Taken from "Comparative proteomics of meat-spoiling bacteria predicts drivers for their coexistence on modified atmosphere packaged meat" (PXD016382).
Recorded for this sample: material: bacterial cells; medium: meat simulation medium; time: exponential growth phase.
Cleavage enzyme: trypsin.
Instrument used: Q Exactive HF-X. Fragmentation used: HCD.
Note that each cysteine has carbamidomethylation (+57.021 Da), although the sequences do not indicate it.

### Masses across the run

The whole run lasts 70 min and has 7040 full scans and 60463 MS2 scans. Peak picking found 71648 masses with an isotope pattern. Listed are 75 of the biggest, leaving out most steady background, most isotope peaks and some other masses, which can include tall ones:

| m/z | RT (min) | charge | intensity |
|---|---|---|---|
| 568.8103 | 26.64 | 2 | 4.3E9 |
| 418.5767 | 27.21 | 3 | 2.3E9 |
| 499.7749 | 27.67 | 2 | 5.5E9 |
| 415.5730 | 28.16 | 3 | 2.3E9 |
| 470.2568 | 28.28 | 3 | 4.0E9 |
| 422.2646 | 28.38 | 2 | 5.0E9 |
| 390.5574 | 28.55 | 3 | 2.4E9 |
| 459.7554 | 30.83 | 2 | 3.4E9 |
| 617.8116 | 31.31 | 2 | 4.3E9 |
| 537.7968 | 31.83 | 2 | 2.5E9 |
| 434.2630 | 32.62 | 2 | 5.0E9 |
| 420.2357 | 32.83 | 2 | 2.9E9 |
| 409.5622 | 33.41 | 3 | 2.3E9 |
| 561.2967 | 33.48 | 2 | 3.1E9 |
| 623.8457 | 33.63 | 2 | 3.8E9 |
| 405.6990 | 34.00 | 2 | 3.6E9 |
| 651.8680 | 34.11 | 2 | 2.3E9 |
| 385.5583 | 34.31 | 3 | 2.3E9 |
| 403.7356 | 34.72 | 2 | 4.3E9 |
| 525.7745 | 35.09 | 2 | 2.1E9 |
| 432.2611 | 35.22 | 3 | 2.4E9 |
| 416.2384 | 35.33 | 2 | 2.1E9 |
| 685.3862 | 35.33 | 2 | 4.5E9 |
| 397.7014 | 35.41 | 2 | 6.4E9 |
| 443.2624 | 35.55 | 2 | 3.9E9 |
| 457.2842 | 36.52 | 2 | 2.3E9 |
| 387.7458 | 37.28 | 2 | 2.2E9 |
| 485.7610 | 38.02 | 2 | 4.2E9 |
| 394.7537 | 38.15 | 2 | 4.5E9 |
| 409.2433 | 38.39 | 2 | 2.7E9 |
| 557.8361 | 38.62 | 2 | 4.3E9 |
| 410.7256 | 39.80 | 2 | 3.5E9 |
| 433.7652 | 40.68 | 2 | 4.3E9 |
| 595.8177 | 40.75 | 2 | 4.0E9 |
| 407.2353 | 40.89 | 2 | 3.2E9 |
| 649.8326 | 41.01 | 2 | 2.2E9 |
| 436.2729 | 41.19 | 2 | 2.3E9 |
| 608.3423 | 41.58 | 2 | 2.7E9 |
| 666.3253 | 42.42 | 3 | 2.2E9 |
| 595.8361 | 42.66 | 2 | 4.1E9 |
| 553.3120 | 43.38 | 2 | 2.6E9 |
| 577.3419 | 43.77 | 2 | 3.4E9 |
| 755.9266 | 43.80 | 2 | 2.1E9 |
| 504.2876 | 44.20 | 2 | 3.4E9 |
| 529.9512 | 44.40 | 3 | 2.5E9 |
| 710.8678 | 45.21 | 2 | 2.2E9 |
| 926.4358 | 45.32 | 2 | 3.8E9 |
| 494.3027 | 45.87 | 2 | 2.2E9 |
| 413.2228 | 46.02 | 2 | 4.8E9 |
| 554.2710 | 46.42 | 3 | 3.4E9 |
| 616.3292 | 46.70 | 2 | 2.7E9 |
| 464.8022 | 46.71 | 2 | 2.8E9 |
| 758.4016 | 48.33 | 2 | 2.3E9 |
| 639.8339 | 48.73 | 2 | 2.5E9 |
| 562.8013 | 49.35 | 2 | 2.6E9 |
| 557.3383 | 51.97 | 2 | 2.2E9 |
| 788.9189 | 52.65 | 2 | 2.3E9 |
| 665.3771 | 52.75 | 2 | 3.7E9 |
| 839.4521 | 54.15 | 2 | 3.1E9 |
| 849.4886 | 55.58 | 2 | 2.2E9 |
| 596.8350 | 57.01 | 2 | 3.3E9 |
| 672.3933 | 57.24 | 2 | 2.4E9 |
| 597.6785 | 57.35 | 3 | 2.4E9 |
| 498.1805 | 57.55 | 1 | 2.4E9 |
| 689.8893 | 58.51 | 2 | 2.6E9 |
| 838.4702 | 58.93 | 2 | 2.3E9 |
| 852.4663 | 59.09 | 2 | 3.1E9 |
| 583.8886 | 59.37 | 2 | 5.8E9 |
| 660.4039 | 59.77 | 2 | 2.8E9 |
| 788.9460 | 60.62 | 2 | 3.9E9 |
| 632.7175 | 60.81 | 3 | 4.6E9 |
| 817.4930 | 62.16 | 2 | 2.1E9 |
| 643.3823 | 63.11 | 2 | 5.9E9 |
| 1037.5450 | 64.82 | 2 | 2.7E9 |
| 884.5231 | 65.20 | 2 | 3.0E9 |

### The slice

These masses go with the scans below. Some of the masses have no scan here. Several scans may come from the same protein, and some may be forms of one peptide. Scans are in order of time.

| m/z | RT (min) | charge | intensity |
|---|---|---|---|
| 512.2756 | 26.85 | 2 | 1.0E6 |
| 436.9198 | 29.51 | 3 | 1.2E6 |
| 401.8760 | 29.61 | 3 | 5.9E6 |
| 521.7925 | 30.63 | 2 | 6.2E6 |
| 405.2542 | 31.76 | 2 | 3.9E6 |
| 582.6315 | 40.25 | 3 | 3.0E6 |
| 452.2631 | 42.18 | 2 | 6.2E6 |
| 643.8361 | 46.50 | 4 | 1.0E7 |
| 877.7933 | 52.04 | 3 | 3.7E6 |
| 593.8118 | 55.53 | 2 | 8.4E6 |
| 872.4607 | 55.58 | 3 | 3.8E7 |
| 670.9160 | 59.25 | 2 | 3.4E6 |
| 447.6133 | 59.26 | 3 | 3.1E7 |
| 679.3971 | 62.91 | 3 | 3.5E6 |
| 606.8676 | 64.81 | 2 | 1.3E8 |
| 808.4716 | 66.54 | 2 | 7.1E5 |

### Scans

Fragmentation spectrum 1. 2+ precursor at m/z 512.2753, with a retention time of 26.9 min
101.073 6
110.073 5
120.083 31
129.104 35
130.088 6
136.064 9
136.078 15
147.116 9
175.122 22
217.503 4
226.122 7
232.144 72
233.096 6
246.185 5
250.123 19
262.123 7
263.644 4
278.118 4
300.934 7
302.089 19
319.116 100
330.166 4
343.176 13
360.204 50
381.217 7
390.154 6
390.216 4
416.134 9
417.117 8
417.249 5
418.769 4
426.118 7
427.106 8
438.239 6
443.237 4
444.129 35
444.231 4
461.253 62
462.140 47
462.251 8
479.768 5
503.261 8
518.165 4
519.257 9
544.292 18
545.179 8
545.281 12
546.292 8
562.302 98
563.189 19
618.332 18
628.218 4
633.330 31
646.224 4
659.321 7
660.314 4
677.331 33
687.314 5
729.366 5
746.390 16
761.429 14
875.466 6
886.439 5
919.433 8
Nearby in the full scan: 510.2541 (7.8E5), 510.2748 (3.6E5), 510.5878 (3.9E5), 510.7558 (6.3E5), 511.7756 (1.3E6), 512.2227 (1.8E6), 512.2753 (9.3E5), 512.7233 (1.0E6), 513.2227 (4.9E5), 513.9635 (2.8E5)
Peak labels:
120.083: F immonium
175.122: y1
262.123: b2
381.217: y6 2+
390.216: b3
417.249: y3
438.239: y7 2+
503.261: precursor-NH3 2+
546.292: y4
633.330: y5
761.429: y6
875.466: y7
Best candidate: FNKSEIER at M+1 (confidence 90%)
From: ABC transporter ATP-binding protein (bceA, A0A1D2L1R2)

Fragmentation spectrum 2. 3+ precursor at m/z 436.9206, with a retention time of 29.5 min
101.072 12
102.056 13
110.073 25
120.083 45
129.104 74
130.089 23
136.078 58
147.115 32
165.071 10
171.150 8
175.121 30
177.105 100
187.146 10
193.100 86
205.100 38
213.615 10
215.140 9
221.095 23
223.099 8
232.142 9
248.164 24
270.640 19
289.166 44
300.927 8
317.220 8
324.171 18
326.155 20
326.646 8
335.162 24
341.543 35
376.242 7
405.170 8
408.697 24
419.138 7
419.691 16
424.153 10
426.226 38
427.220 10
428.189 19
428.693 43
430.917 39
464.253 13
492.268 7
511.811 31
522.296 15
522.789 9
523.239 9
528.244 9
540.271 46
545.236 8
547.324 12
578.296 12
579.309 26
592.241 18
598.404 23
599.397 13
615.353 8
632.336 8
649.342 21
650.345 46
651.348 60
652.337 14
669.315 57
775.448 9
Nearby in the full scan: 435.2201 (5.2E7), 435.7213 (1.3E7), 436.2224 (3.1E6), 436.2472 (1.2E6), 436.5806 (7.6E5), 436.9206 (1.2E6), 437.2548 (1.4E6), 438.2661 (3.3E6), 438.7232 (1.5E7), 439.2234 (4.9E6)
Peak labels:
101.072: a1
102.056: E immonium
130.089: y1-NH3
147.115: y1
248.164: y2
430.917: precursor-H2O 3+
511.811: y9 2+
522.296: b10-H2O 2+
547.324: y10 2+
Best candidate: QSAPVRPPVETK (confidence 90%)
From: Uncharacterized protein (BTBSAS_230007, A0A1D2JWS9)

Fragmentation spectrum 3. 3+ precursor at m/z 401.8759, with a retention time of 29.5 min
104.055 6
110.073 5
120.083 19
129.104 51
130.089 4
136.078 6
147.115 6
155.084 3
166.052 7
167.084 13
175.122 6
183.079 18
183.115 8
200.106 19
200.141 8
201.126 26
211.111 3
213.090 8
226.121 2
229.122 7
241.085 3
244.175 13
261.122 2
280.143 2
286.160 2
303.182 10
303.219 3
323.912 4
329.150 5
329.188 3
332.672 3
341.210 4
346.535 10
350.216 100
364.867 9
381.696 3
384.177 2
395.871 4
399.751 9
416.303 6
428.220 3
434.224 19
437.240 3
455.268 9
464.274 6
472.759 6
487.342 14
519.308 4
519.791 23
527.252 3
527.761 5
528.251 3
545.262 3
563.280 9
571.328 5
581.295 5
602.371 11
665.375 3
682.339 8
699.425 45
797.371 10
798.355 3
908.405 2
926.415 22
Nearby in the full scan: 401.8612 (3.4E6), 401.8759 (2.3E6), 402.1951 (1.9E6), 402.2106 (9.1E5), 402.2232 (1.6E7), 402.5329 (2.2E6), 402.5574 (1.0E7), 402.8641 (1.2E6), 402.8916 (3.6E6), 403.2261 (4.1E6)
Peak labels:
104.055: M immonium
110.073: H immonium
130.089: y1-NH3
136.078: Y immonium
147.115: y1
261.122: b5-H2O 2+
381.696: b7-H2O 2+
384.177: b4-H2O
395.871: precursor-H2O 3+
437.240: y7 2+
472.759: y8 2+
665.375: y5
926.415: b8-NH3
Best candidate: QMAAHLQYNK (confidence 65%)
From: FadR family transcriptional regulator (CNY62_08315, A0A1D2KL54), if the peptide is right

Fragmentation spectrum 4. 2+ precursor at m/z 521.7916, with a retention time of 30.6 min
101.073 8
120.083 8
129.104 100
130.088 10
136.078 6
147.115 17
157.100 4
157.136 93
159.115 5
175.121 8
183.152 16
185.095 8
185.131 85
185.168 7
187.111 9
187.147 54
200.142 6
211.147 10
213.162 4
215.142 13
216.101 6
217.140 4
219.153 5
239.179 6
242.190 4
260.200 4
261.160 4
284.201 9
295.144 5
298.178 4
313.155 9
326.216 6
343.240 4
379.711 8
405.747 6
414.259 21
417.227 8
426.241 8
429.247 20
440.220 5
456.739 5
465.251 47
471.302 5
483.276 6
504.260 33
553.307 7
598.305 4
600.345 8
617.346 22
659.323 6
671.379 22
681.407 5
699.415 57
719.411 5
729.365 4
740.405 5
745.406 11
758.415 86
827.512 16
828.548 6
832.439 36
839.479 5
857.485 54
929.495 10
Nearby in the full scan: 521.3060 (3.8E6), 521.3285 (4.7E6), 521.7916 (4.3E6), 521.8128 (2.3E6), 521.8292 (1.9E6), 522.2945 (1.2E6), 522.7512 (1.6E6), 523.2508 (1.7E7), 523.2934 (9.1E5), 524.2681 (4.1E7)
Peak labels:
101.073: Q immonium
175.121: y1
183.152: a2
211.147: b2
295.144: int PSQ-H2O
298.178: b3
313.155: int PSQ
417.227: y4
426.241: b4
456.739: y9-NH3 2+
465.251: y9 2+
504.260: y5
617.346: y6
740.405: b8
745.406: y7
832.439: y8
929.495: y9
Best candidate: LPSQISGGQR (confidence 99%)
From: ABC transporter ATP-binding protein (bceA, A0A1D2L1R2)

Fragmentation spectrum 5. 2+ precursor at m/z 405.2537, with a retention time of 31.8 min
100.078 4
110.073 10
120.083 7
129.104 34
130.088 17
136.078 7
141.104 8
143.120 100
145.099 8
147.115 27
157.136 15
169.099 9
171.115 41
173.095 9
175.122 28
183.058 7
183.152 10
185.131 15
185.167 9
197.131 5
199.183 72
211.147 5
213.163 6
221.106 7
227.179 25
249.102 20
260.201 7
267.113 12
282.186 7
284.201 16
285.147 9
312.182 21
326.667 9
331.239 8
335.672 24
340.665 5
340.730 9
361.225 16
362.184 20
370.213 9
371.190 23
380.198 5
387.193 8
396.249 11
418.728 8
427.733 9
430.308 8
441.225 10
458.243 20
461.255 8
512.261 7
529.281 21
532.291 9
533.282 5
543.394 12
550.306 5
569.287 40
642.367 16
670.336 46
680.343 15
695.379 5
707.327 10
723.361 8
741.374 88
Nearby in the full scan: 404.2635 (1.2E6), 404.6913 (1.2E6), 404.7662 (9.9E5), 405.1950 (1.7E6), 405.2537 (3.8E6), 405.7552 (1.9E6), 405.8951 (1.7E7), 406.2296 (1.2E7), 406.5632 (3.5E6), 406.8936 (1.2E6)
Peak labels:
110.073: H immonium
129.104: y1-H2O
130.088: y1-NH3
147.115: y1
249.102: b2-H2O
260.201: y2
267.113: b2
331.239: y3
340.730: y6 2+
362.184: b3-H2O
380.198: b3
396.249: precursor-H2O 2+
430.308: y4
461.255: b4-H2O
532.291: b5-H2O
543.394: y5
550.306: b5
Best candidate: EHLVALK (confidence 99%)
From: Isocitrate dehydrogenase [NADP] (icd, A0A1D2KYG9)

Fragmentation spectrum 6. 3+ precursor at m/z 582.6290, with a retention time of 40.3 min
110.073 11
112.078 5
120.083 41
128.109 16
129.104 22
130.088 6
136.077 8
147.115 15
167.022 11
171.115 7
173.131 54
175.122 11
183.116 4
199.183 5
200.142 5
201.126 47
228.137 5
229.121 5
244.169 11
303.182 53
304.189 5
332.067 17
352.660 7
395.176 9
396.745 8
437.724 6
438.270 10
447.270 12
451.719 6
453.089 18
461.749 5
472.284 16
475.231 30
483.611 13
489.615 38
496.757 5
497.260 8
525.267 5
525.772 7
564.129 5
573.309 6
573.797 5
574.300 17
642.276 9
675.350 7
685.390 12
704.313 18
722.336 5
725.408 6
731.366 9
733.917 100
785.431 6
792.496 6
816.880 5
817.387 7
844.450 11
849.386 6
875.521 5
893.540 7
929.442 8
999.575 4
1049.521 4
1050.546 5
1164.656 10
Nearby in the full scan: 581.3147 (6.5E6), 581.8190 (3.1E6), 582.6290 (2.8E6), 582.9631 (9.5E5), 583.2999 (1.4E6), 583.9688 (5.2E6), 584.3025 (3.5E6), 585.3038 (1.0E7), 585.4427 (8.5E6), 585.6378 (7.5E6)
Peak labels:
110.073: H immonium
120.083: F immonium
129.104: y1-H2O
130.088: y1-NH3
147.115: y1
395.176: b6 2+
451.719: b7 2+
472.284: y4
642.276: b5
731.366: y7
844.450: y8
Best candidate: KDTCHFILSGDPVEK (confidence 90%)
From: DUF2507 domain-containing protein (BTBSAS_100017, A0A1D2LT86)

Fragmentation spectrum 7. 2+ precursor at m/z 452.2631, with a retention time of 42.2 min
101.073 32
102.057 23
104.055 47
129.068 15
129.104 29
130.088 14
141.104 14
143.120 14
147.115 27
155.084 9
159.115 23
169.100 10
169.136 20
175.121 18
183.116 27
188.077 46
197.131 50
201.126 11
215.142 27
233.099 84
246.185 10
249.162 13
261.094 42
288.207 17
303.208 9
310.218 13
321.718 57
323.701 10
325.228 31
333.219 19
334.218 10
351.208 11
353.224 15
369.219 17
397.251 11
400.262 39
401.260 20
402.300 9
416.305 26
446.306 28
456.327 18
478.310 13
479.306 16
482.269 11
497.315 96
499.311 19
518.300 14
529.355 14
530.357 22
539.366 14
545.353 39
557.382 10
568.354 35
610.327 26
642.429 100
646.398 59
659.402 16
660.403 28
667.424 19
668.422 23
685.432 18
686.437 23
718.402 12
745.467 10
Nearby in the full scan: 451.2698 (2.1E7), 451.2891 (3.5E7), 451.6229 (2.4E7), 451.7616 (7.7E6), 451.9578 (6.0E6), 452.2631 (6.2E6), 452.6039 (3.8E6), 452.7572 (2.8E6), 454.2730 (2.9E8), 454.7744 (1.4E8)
Peak labels:
102.057: E immonium
104.055: M immonium
129.104: y1-H2O
130.088: y1-NH3
147.115: y1
215.142: y4-NH3 2+
233.099: a2
246.185: y2
261.094: b2
310.218: int PVL
321.718: y6 2+
333.219: y3
397.251: int PVLS
446.306: y4
642.429: y6
Best candidate: MEPVLSVK at M+1 (confidence 98%)
From: ABC transporter ATP-binding protein (bceA, A0A1D2L1R2)

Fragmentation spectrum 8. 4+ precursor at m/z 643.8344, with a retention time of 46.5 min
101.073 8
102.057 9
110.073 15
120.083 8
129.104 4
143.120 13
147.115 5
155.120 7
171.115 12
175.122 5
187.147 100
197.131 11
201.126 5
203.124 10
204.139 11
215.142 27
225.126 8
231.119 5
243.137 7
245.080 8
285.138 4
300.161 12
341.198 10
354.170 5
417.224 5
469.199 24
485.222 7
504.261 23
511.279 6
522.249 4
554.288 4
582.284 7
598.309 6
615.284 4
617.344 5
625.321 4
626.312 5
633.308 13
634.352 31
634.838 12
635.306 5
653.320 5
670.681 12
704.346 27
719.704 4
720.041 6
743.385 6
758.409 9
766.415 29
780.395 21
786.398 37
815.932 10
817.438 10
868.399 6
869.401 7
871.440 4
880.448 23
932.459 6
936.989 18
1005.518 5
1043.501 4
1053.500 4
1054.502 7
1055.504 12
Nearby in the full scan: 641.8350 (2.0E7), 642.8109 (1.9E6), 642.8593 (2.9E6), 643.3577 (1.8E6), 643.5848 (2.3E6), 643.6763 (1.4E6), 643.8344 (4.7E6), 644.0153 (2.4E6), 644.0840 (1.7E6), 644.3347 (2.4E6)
Peak labels:
101.073: Q immonium
102.057: E immonium
110.073: H immonium
120.083: F immonium
175.122: y1
187.147: a2
197.131: b2-H2O
201.126: int IS
215.142: b2
225.126: int IE-H2O
243.137: int IE
245.080: int ED
285.138: int FH
417.224: y4
485.222: int EAFH
504.261: y5
617.344: y6
670.681: y18 3+
719.704: y19 3+
720.041: y19 3+ isotope
743.385: y20 3+
758.409: y14 2+
786.398: y21 3+
871.440: y16-H2O 2+
880.448: y16 2+
936.989: y17 2+
1005.518: y18 2+
Best candidate: TIEAFHIEDTSERLPSQISGGQR at M+1 (confidence 99%)
From: ABC transporter ATP-binding protein (bceA, A0A1D2L1R2)

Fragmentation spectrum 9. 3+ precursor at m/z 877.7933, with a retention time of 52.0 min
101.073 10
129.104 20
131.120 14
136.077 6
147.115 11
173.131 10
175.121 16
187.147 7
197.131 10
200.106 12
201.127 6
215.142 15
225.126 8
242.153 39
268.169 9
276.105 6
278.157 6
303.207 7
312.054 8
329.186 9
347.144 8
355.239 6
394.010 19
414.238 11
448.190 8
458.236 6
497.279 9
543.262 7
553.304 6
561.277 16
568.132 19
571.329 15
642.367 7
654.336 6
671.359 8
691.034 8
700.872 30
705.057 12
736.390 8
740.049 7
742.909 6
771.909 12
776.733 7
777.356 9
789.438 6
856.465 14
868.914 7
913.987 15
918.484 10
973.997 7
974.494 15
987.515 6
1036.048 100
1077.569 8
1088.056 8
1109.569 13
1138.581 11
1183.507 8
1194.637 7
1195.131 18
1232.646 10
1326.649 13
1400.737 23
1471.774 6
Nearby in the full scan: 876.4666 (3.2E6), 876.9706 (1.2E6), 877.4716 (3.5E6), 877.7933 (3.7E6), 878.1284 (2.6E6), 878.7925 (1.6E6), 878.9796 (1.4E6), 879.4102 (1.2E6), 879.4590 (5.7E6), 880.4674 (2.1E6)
Peak labels:
101.073: Q immonium
175.121: y1
187.147: a2
197.131: b2-H2O
200.106: int AQ
215.142: b2
268.169: b3-H2O
276.105: int QM[Oxidation]
347.144: int AQM[Oxidation]
414.238: b4
448.190: int TAQM[Oxidation]
497.279: b5-CH4SO
543.262: b5-H2O
561.277: b5
571.329: y5
642.367: y6
700.872: y13 2+
736.390: y14 2+
771.909: y15 2+
789.438: y7
856.465: precursor-CH4SO 3+
913.987: y18 2+
918.484: y8
987.515: y19 2+
1036.048: y20 2+
1077.569: y21-CH4SO 2+
1109.569: y21 2+
1232.646: y11
1400.737: y13
1471.774: y14
Best candidate: LTAQM[Oxidation]PFGNIAAPAGEKEFAPIADR (confidence 99%)
From: Nitroreductase domain-containing protein (CNY62_02820, A0A1D2LTW5)

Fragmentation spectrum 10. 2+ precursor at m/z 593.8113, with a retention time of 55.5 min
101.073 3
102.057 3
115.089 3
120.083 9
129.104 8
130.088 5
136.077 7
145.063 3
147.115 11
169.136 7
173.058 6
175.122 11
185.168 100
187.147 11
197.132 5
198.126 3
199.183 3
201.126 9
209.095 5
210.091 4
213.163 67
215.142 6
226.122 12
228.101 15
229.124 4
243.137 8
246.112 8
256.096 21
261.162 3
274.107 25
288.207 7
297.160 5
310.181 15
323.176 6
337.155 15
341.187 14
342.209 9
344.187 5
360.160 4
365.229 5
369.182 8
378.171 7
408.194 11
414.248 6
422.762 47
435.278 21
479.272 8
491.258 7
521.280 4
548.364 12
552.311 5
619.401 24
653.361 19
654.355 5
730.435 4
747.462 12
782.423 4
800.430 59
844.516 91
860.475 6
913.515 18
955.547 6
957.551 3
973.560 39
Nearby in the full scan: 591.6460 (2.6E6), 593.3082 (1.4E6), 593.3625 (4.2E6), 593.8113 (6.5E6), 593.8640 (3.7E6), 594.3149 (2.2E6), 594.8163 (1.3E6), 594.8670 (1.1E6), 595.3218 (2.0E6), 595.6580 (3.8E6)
Peak labels:
102.057: E immonium
120.083: F immonium
129.104: y1-H2O
130.088: y1-NH3
136.077: Y immonium
145.063: a2
147.115: y1
173.058: b2
246.112: a3
256.096: b3-H2O
274.107: b3
310.181: y2
344.187: int TEL
360.160: int FTE-H2O
369.182: b4-H2O
378.171: int FTE
491.258: int IFTE
552.311: y4
653.361: y5
782.423: y6-H2O
800.430: y6
913.515: y7
Best candidate: DGTIFTELYK (confidence 99%)
From: ABC transporter ATP-binding protein (bceA, A0A1D2L1R2)
Looks chimeric with: VIEPQALFIR/2 at m/z 593.36, with y1 175.122, b2 213.163, y2 288.207, b3 342.209, y3 435.278, y4 548.364, y5 619.401, y6 747.462, y7 844.516, y8 973.560

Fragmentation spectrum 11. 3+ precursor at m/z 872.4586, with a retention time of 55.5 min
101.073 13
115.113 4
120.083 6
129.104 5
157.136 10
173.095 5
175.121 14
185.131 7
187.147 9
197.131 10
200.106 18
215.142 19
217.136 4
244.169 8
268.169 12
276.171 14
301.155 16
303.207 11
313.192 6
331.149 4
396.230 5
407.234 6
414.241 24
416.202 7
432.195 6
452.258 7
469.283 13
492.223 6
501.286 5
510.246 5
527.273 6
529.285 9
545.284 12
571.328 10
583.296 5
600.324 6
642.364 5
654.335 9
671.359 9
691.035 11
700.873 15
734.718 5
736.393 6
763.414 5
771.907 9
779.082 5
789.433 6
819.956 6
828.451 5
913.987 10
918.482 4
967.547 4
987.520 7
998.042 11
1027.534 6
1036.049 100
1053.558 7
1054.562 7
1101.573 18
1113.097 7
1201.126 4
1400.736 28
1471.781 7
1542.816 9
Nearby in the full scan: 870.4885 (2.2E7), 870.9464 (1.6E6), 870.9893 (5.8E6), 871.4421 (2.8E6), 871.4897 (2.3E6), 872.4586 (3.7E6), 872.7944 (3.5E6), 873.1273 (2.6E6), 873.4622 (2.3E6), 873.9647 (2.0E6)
Relative to scan 9, this peptide measures about 16.00 Da lighter. Shared peaks include that scan's y13, y13 2+, y14, y14 2+, y15 2+, y18 2+, y19 2+ and y20 2+. Moved by the same mass, divided by the ion's charge: that scan's b5 to 545.284, y21 2+ to 1101.573.
Peak labels:
101.073: Q immonium
120.083: F immonium
157.136: int IA-CO
173.095: int TA
175.121: y1
185.131: int IA
187.147: a2
197.131: b2-H2O
200.106: int AQ
215.142: b2
268.169: b3-H2O
301.155: int TAQ
331.149: int AQM
396.230: b4-H2O
414.241: b4
416.202: int PFGN
432.195: int TAQM
527.273: b5-H2O
529.285: int PFGNI
545.284: b5
571.328: y5
600.324: int PFGNIA
642.364: y6
700.873: y13 2+
736.393: y14 2+
771.907: y15 2+
789.433: y7
828.451: y16 2+
913.987: y18 2+
918.482: y8
987.520: y19 2+
1027.534: y20-NH3 2+
1036.049: y20 2+
1101.573: y21 2+
1201.126: y23 2+
1400.736: y13
1471.781: y14
1542.816: y15
Best candidate: LTAQMPFGNIAAPAGEKEFAPIADR (confidence 99%)
From: Nitroreductase domain-containing protein (CNY62_02820, A0A1D2LTW5)

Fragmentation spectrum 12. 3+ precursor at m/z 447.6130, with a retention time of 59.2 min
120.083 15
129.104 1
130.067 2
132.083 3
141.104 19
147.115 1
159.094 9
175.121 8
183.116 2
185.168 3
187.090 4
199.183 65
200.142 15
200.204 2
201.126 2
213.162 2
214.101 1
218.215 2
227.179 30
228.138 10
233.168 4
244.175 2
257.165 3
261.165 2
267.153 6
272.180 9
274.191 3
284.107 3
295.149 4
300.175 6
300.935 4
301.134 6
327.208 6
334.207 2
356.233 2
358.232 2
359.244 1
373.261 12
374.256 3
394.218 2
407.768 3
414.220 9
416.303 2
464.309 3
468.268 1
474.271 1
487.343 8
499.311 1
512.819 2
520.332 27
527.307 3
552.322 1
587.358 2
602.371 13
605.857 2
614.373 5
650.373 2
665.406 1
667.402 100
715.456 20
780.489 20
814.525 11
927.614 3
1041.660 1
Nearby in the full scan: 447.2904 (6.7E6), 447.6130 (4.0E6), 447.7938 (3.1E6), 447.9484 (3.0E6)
Peak labels:
129.104: y1-H2O
147.115: y1
159.094: W immonium
200.142: y3-NH3 2+
244.175: y4 2+
272.180: a2
300.175: b2
327.208: int NLV
358.232: y6 2+
407.768: y7 2+
414.220: b3
416.303: y3
464.309: y8 2+
487.343: y4
499.311: a4
512.819: y9-NH3 2+
527.307: b4
602.371: y5
605.857: y10-NH3 2+
614.373: y10 2+
715.456: y6
814.525: y7
927.614: y8
1041.660: y9
Best candidate: LWNLVLDALRK (confidence 99%)
From: Nitroreductase domain-containing protein (CNY62_02820, A0A1D2LTW5)

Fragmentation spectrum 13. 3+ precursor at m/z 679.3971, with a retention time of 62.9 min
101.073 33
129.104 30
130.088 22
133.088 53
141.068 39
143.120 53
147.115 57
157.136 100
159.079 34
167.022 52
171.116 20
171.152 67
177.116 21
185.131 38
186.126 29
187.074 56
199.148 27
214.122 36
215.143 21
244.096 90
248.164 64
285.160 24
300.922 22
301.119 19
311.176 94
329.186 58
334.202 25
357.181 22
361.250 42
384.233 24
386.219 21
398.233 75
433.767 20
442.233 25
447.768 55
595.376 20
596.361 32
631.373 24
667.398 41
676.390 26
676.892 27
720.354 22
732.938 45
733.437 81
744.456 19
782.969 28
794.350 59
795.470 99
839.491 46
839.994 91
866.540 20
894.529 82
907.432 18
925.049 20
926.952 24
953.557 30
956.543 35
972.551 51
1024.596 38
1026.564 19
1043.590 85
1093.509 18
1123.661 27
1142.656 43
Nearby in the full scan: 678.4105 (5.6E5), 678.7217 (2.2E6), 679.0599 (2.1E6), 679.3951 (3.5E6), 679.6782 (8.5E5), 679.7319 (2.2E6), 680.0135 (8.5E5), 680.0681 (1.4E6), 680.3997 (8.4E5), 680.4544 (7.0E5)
Peak labels:
101.073: Q immonium
129.104: y1-H2O
130.088: y1-NH3
147.115: y1
285.160: int VAN
334.202: b6 2+
384.233: int VVAN
386.219: b3
398.233: b7 2+
447.768: b8 2+
596.361: b5
631.373: y5
667.398: b6
676.390: y12-H2O 2+
676.892: y12-H2O 2+ isotope
744.456: y6
894.529: b8
972.551: y8
1026.564: y9-NH3
1043.590: y9
1142.656: y10
Best candidate: TRQPLAQVVANNLEELIK (confidence 99%)
From: FadR family transcriptional regulator (CNY62_08315, A0A1D2KL54)
Looks chimeric with: ADGINVLDIVAHDNLIITK/3 at m/z 678.72, with b2 187.074, b3 244.096, y2 248.164, b4 357.181, y3 361.250, y8 953.557, y9 1024.596, y10 1123.661

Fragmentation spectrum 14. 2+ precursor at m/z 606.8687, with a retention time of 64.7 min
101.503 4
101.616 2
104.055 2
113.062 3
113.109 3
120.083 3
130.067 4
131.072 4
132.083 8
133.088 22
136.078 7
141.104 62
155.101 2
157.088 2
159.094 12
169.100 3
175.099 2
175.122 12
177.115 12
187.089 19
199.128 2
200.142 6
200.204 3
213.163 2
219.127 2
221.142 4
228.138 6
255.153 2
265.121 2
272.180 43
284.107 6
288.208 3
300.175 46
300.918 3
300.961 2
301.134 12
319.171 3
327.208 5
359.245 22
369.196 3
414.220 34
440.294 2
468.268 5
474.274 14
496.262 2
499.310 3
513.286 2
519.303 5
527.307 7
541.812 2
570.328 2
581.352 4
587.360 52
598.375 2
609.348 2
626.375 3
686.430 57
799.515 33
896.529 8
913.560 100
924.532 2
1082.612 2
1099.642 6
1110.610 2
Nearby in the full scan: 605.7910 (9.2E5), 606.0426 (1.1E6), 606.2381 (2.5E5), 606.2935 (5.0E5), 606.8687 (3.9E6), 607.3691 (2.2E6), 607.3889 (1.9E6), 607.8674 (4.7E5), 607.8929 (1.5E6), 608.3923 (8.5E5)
Compared with scan 12, the neutral mass is about 128.09 Da lighter. Recurring here: that scan's b2, b3 and b4. Shifted by that mass: scan 12's y3 to 288.208 (y2 here), y4 to 359.245 (y3 here), y5 to 474.274 (y4 here), y6 to 587.360 (y5 here), y7 to 686.430 (y6 here).
Peak labels:
159.094: W immonium
175.122: y1
200.142: int NL-CO
213.163: int LV
228.138: int NL
272.180: a2
288.208: y2
300.175: b2
301.134: int WN
327.208: int NLV
359.245: y3
414.220: b3
440.294: int NLVL
474.274: y4
499.310: a4
513.286: int WNLV
527.307: b4
541.812: y9-NH3 2+
570.328: y5-NH3
587.360: y5
609.348: b5-NH3
626.375: b5
686.430: y6
799.515: y7
896.529: y8-NH3
913.560: y8
1082.612: y9-NH3
1099.642: y9
Best candidate: LWNLVLDALR (confidence 99%)
From: Nitroreductase domain-containing protein (CNY62_02820, A0A1D2LTW5)

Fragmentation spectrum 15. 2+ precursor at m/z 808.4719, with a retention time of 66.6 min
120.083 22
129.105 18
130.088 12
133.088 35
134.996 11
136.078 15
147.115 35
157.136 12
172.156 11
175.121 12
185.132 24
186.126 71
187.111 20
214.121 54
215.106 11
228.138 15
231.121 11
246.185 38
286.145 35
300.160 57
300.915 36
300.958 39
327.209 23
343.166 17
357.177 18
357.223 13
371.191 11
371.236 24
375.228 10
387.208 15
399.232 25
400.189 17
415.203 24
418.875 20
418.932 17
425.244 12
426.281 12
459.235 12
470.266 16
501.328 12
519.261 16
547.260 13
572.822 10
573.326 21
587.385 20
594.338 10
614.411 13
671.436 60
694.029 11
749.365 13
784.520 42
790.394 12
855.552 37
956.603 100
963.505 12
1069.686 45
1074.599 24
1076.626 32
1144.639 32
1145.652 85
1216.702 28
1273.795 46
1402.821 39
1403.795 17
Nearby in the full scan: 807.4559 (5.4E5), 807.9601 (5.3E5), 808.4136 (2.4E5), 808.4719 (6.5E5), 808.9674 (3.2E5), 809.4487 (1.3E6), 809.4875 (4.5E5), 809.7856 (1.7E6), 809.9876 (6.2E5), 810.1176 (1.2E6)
Peak labels:
120.083: F immonium
175.121: y1
186.126: a2
214.121: b2
286.145: int VEG
327.209: int NIV
343.166: b3
400.189: b4
501.328: y4
519.261: a5
547.260: b5
614.411: y5
671.436: y6
784.520: y7
855.552: y8
956.603: y9
1069.686: y10
1273.795: y12
1402.821: y13
Best candidate: NVEGFITALGINIVR (confidence 99%)
From: LD-carboxypeptidase (CNY62_07955, A0A1D2LEM5)

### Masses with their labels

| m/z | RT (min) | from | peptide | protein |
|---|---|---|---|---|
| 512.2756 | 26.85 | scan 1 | FNKSEIER at M+1 | bceA |
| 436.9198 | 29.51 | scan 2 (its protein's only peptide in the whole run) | QSAPVRPPVETK | Uncharacterized protein (A0A1D2JWS9) (rests on one peptide) |
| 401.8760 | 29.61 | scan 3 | QMAAHLQYNK (uncertain) | FadR family transcriptional regulator (A0A1D2KL54), if the peptide is right |
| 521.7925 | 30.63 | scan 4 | LPSQISGGQR | bceA |
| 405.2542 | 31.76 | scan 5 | EHLVALK | icd |
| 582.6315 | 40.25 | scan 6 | KDTCHFILSGDPVEK | DUF2507 domain-containing protein (A0A1D2LT86) |
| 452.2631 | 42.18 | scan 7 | MEPVLSVK at M+1 | bceA |
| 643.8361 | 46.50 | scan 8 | TIEAFHIEDTSERLPSQISGGQR at M+1 | bceA |
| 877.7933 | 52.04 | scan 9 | LTAQM[Oxidation]PFGNIAAPAGEKEFAPIADR | Nitroreductase domain-containing protein (A0A1D2LTW5) |
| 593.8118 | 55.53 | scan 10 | DGTIFTELYK | bceA |
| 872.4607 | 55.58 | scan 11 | LTAQMPFGNIAAPAGEKEFAPIADR | Nitroreductase domain-containing protein (A0A1D2LTW5) |
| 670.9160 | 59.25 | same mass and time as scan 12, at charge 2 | LWNLVLDALRK | Nitroreductase domain-containing protein (A0A1D2LTW5) |
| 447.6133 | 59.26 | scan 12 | LWNLVLDALRK | Nitroreductase domain-containing protein (A0A1D2LTW5) |
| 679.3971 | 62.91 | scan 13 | TRQPLAQVVANNLEELIK | FadR family transcriptional regulator (A0A1D2KL54) |
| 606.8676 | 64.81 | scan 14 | LWNLVLDALR | Nitroreductase domain-containing protein (A0A1D2LTW5) |
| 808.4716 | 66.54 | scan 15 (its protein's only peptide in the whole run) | NVEGFITALGINIVR | LD-carboxypeptidase (A0A1D2LEM5) (rests on one peptide) |

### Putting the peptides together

- Scans 1, 4, 7, 8 and 10: 5 peptides of ABC transporter ATP-binding protein (bceA, A0A1D2L1R2). These scans cover residues 1-8, 116-123, 128-150 and 219-228 of its 259 residues.
- Scans 9, 11, 12 and 14: 3 peptides of Nitroreductase domain-containing protein (CNY62_02820, A0A1D2LTW5). These scans cover residues 62-72 and 170-194 of its 200 residues.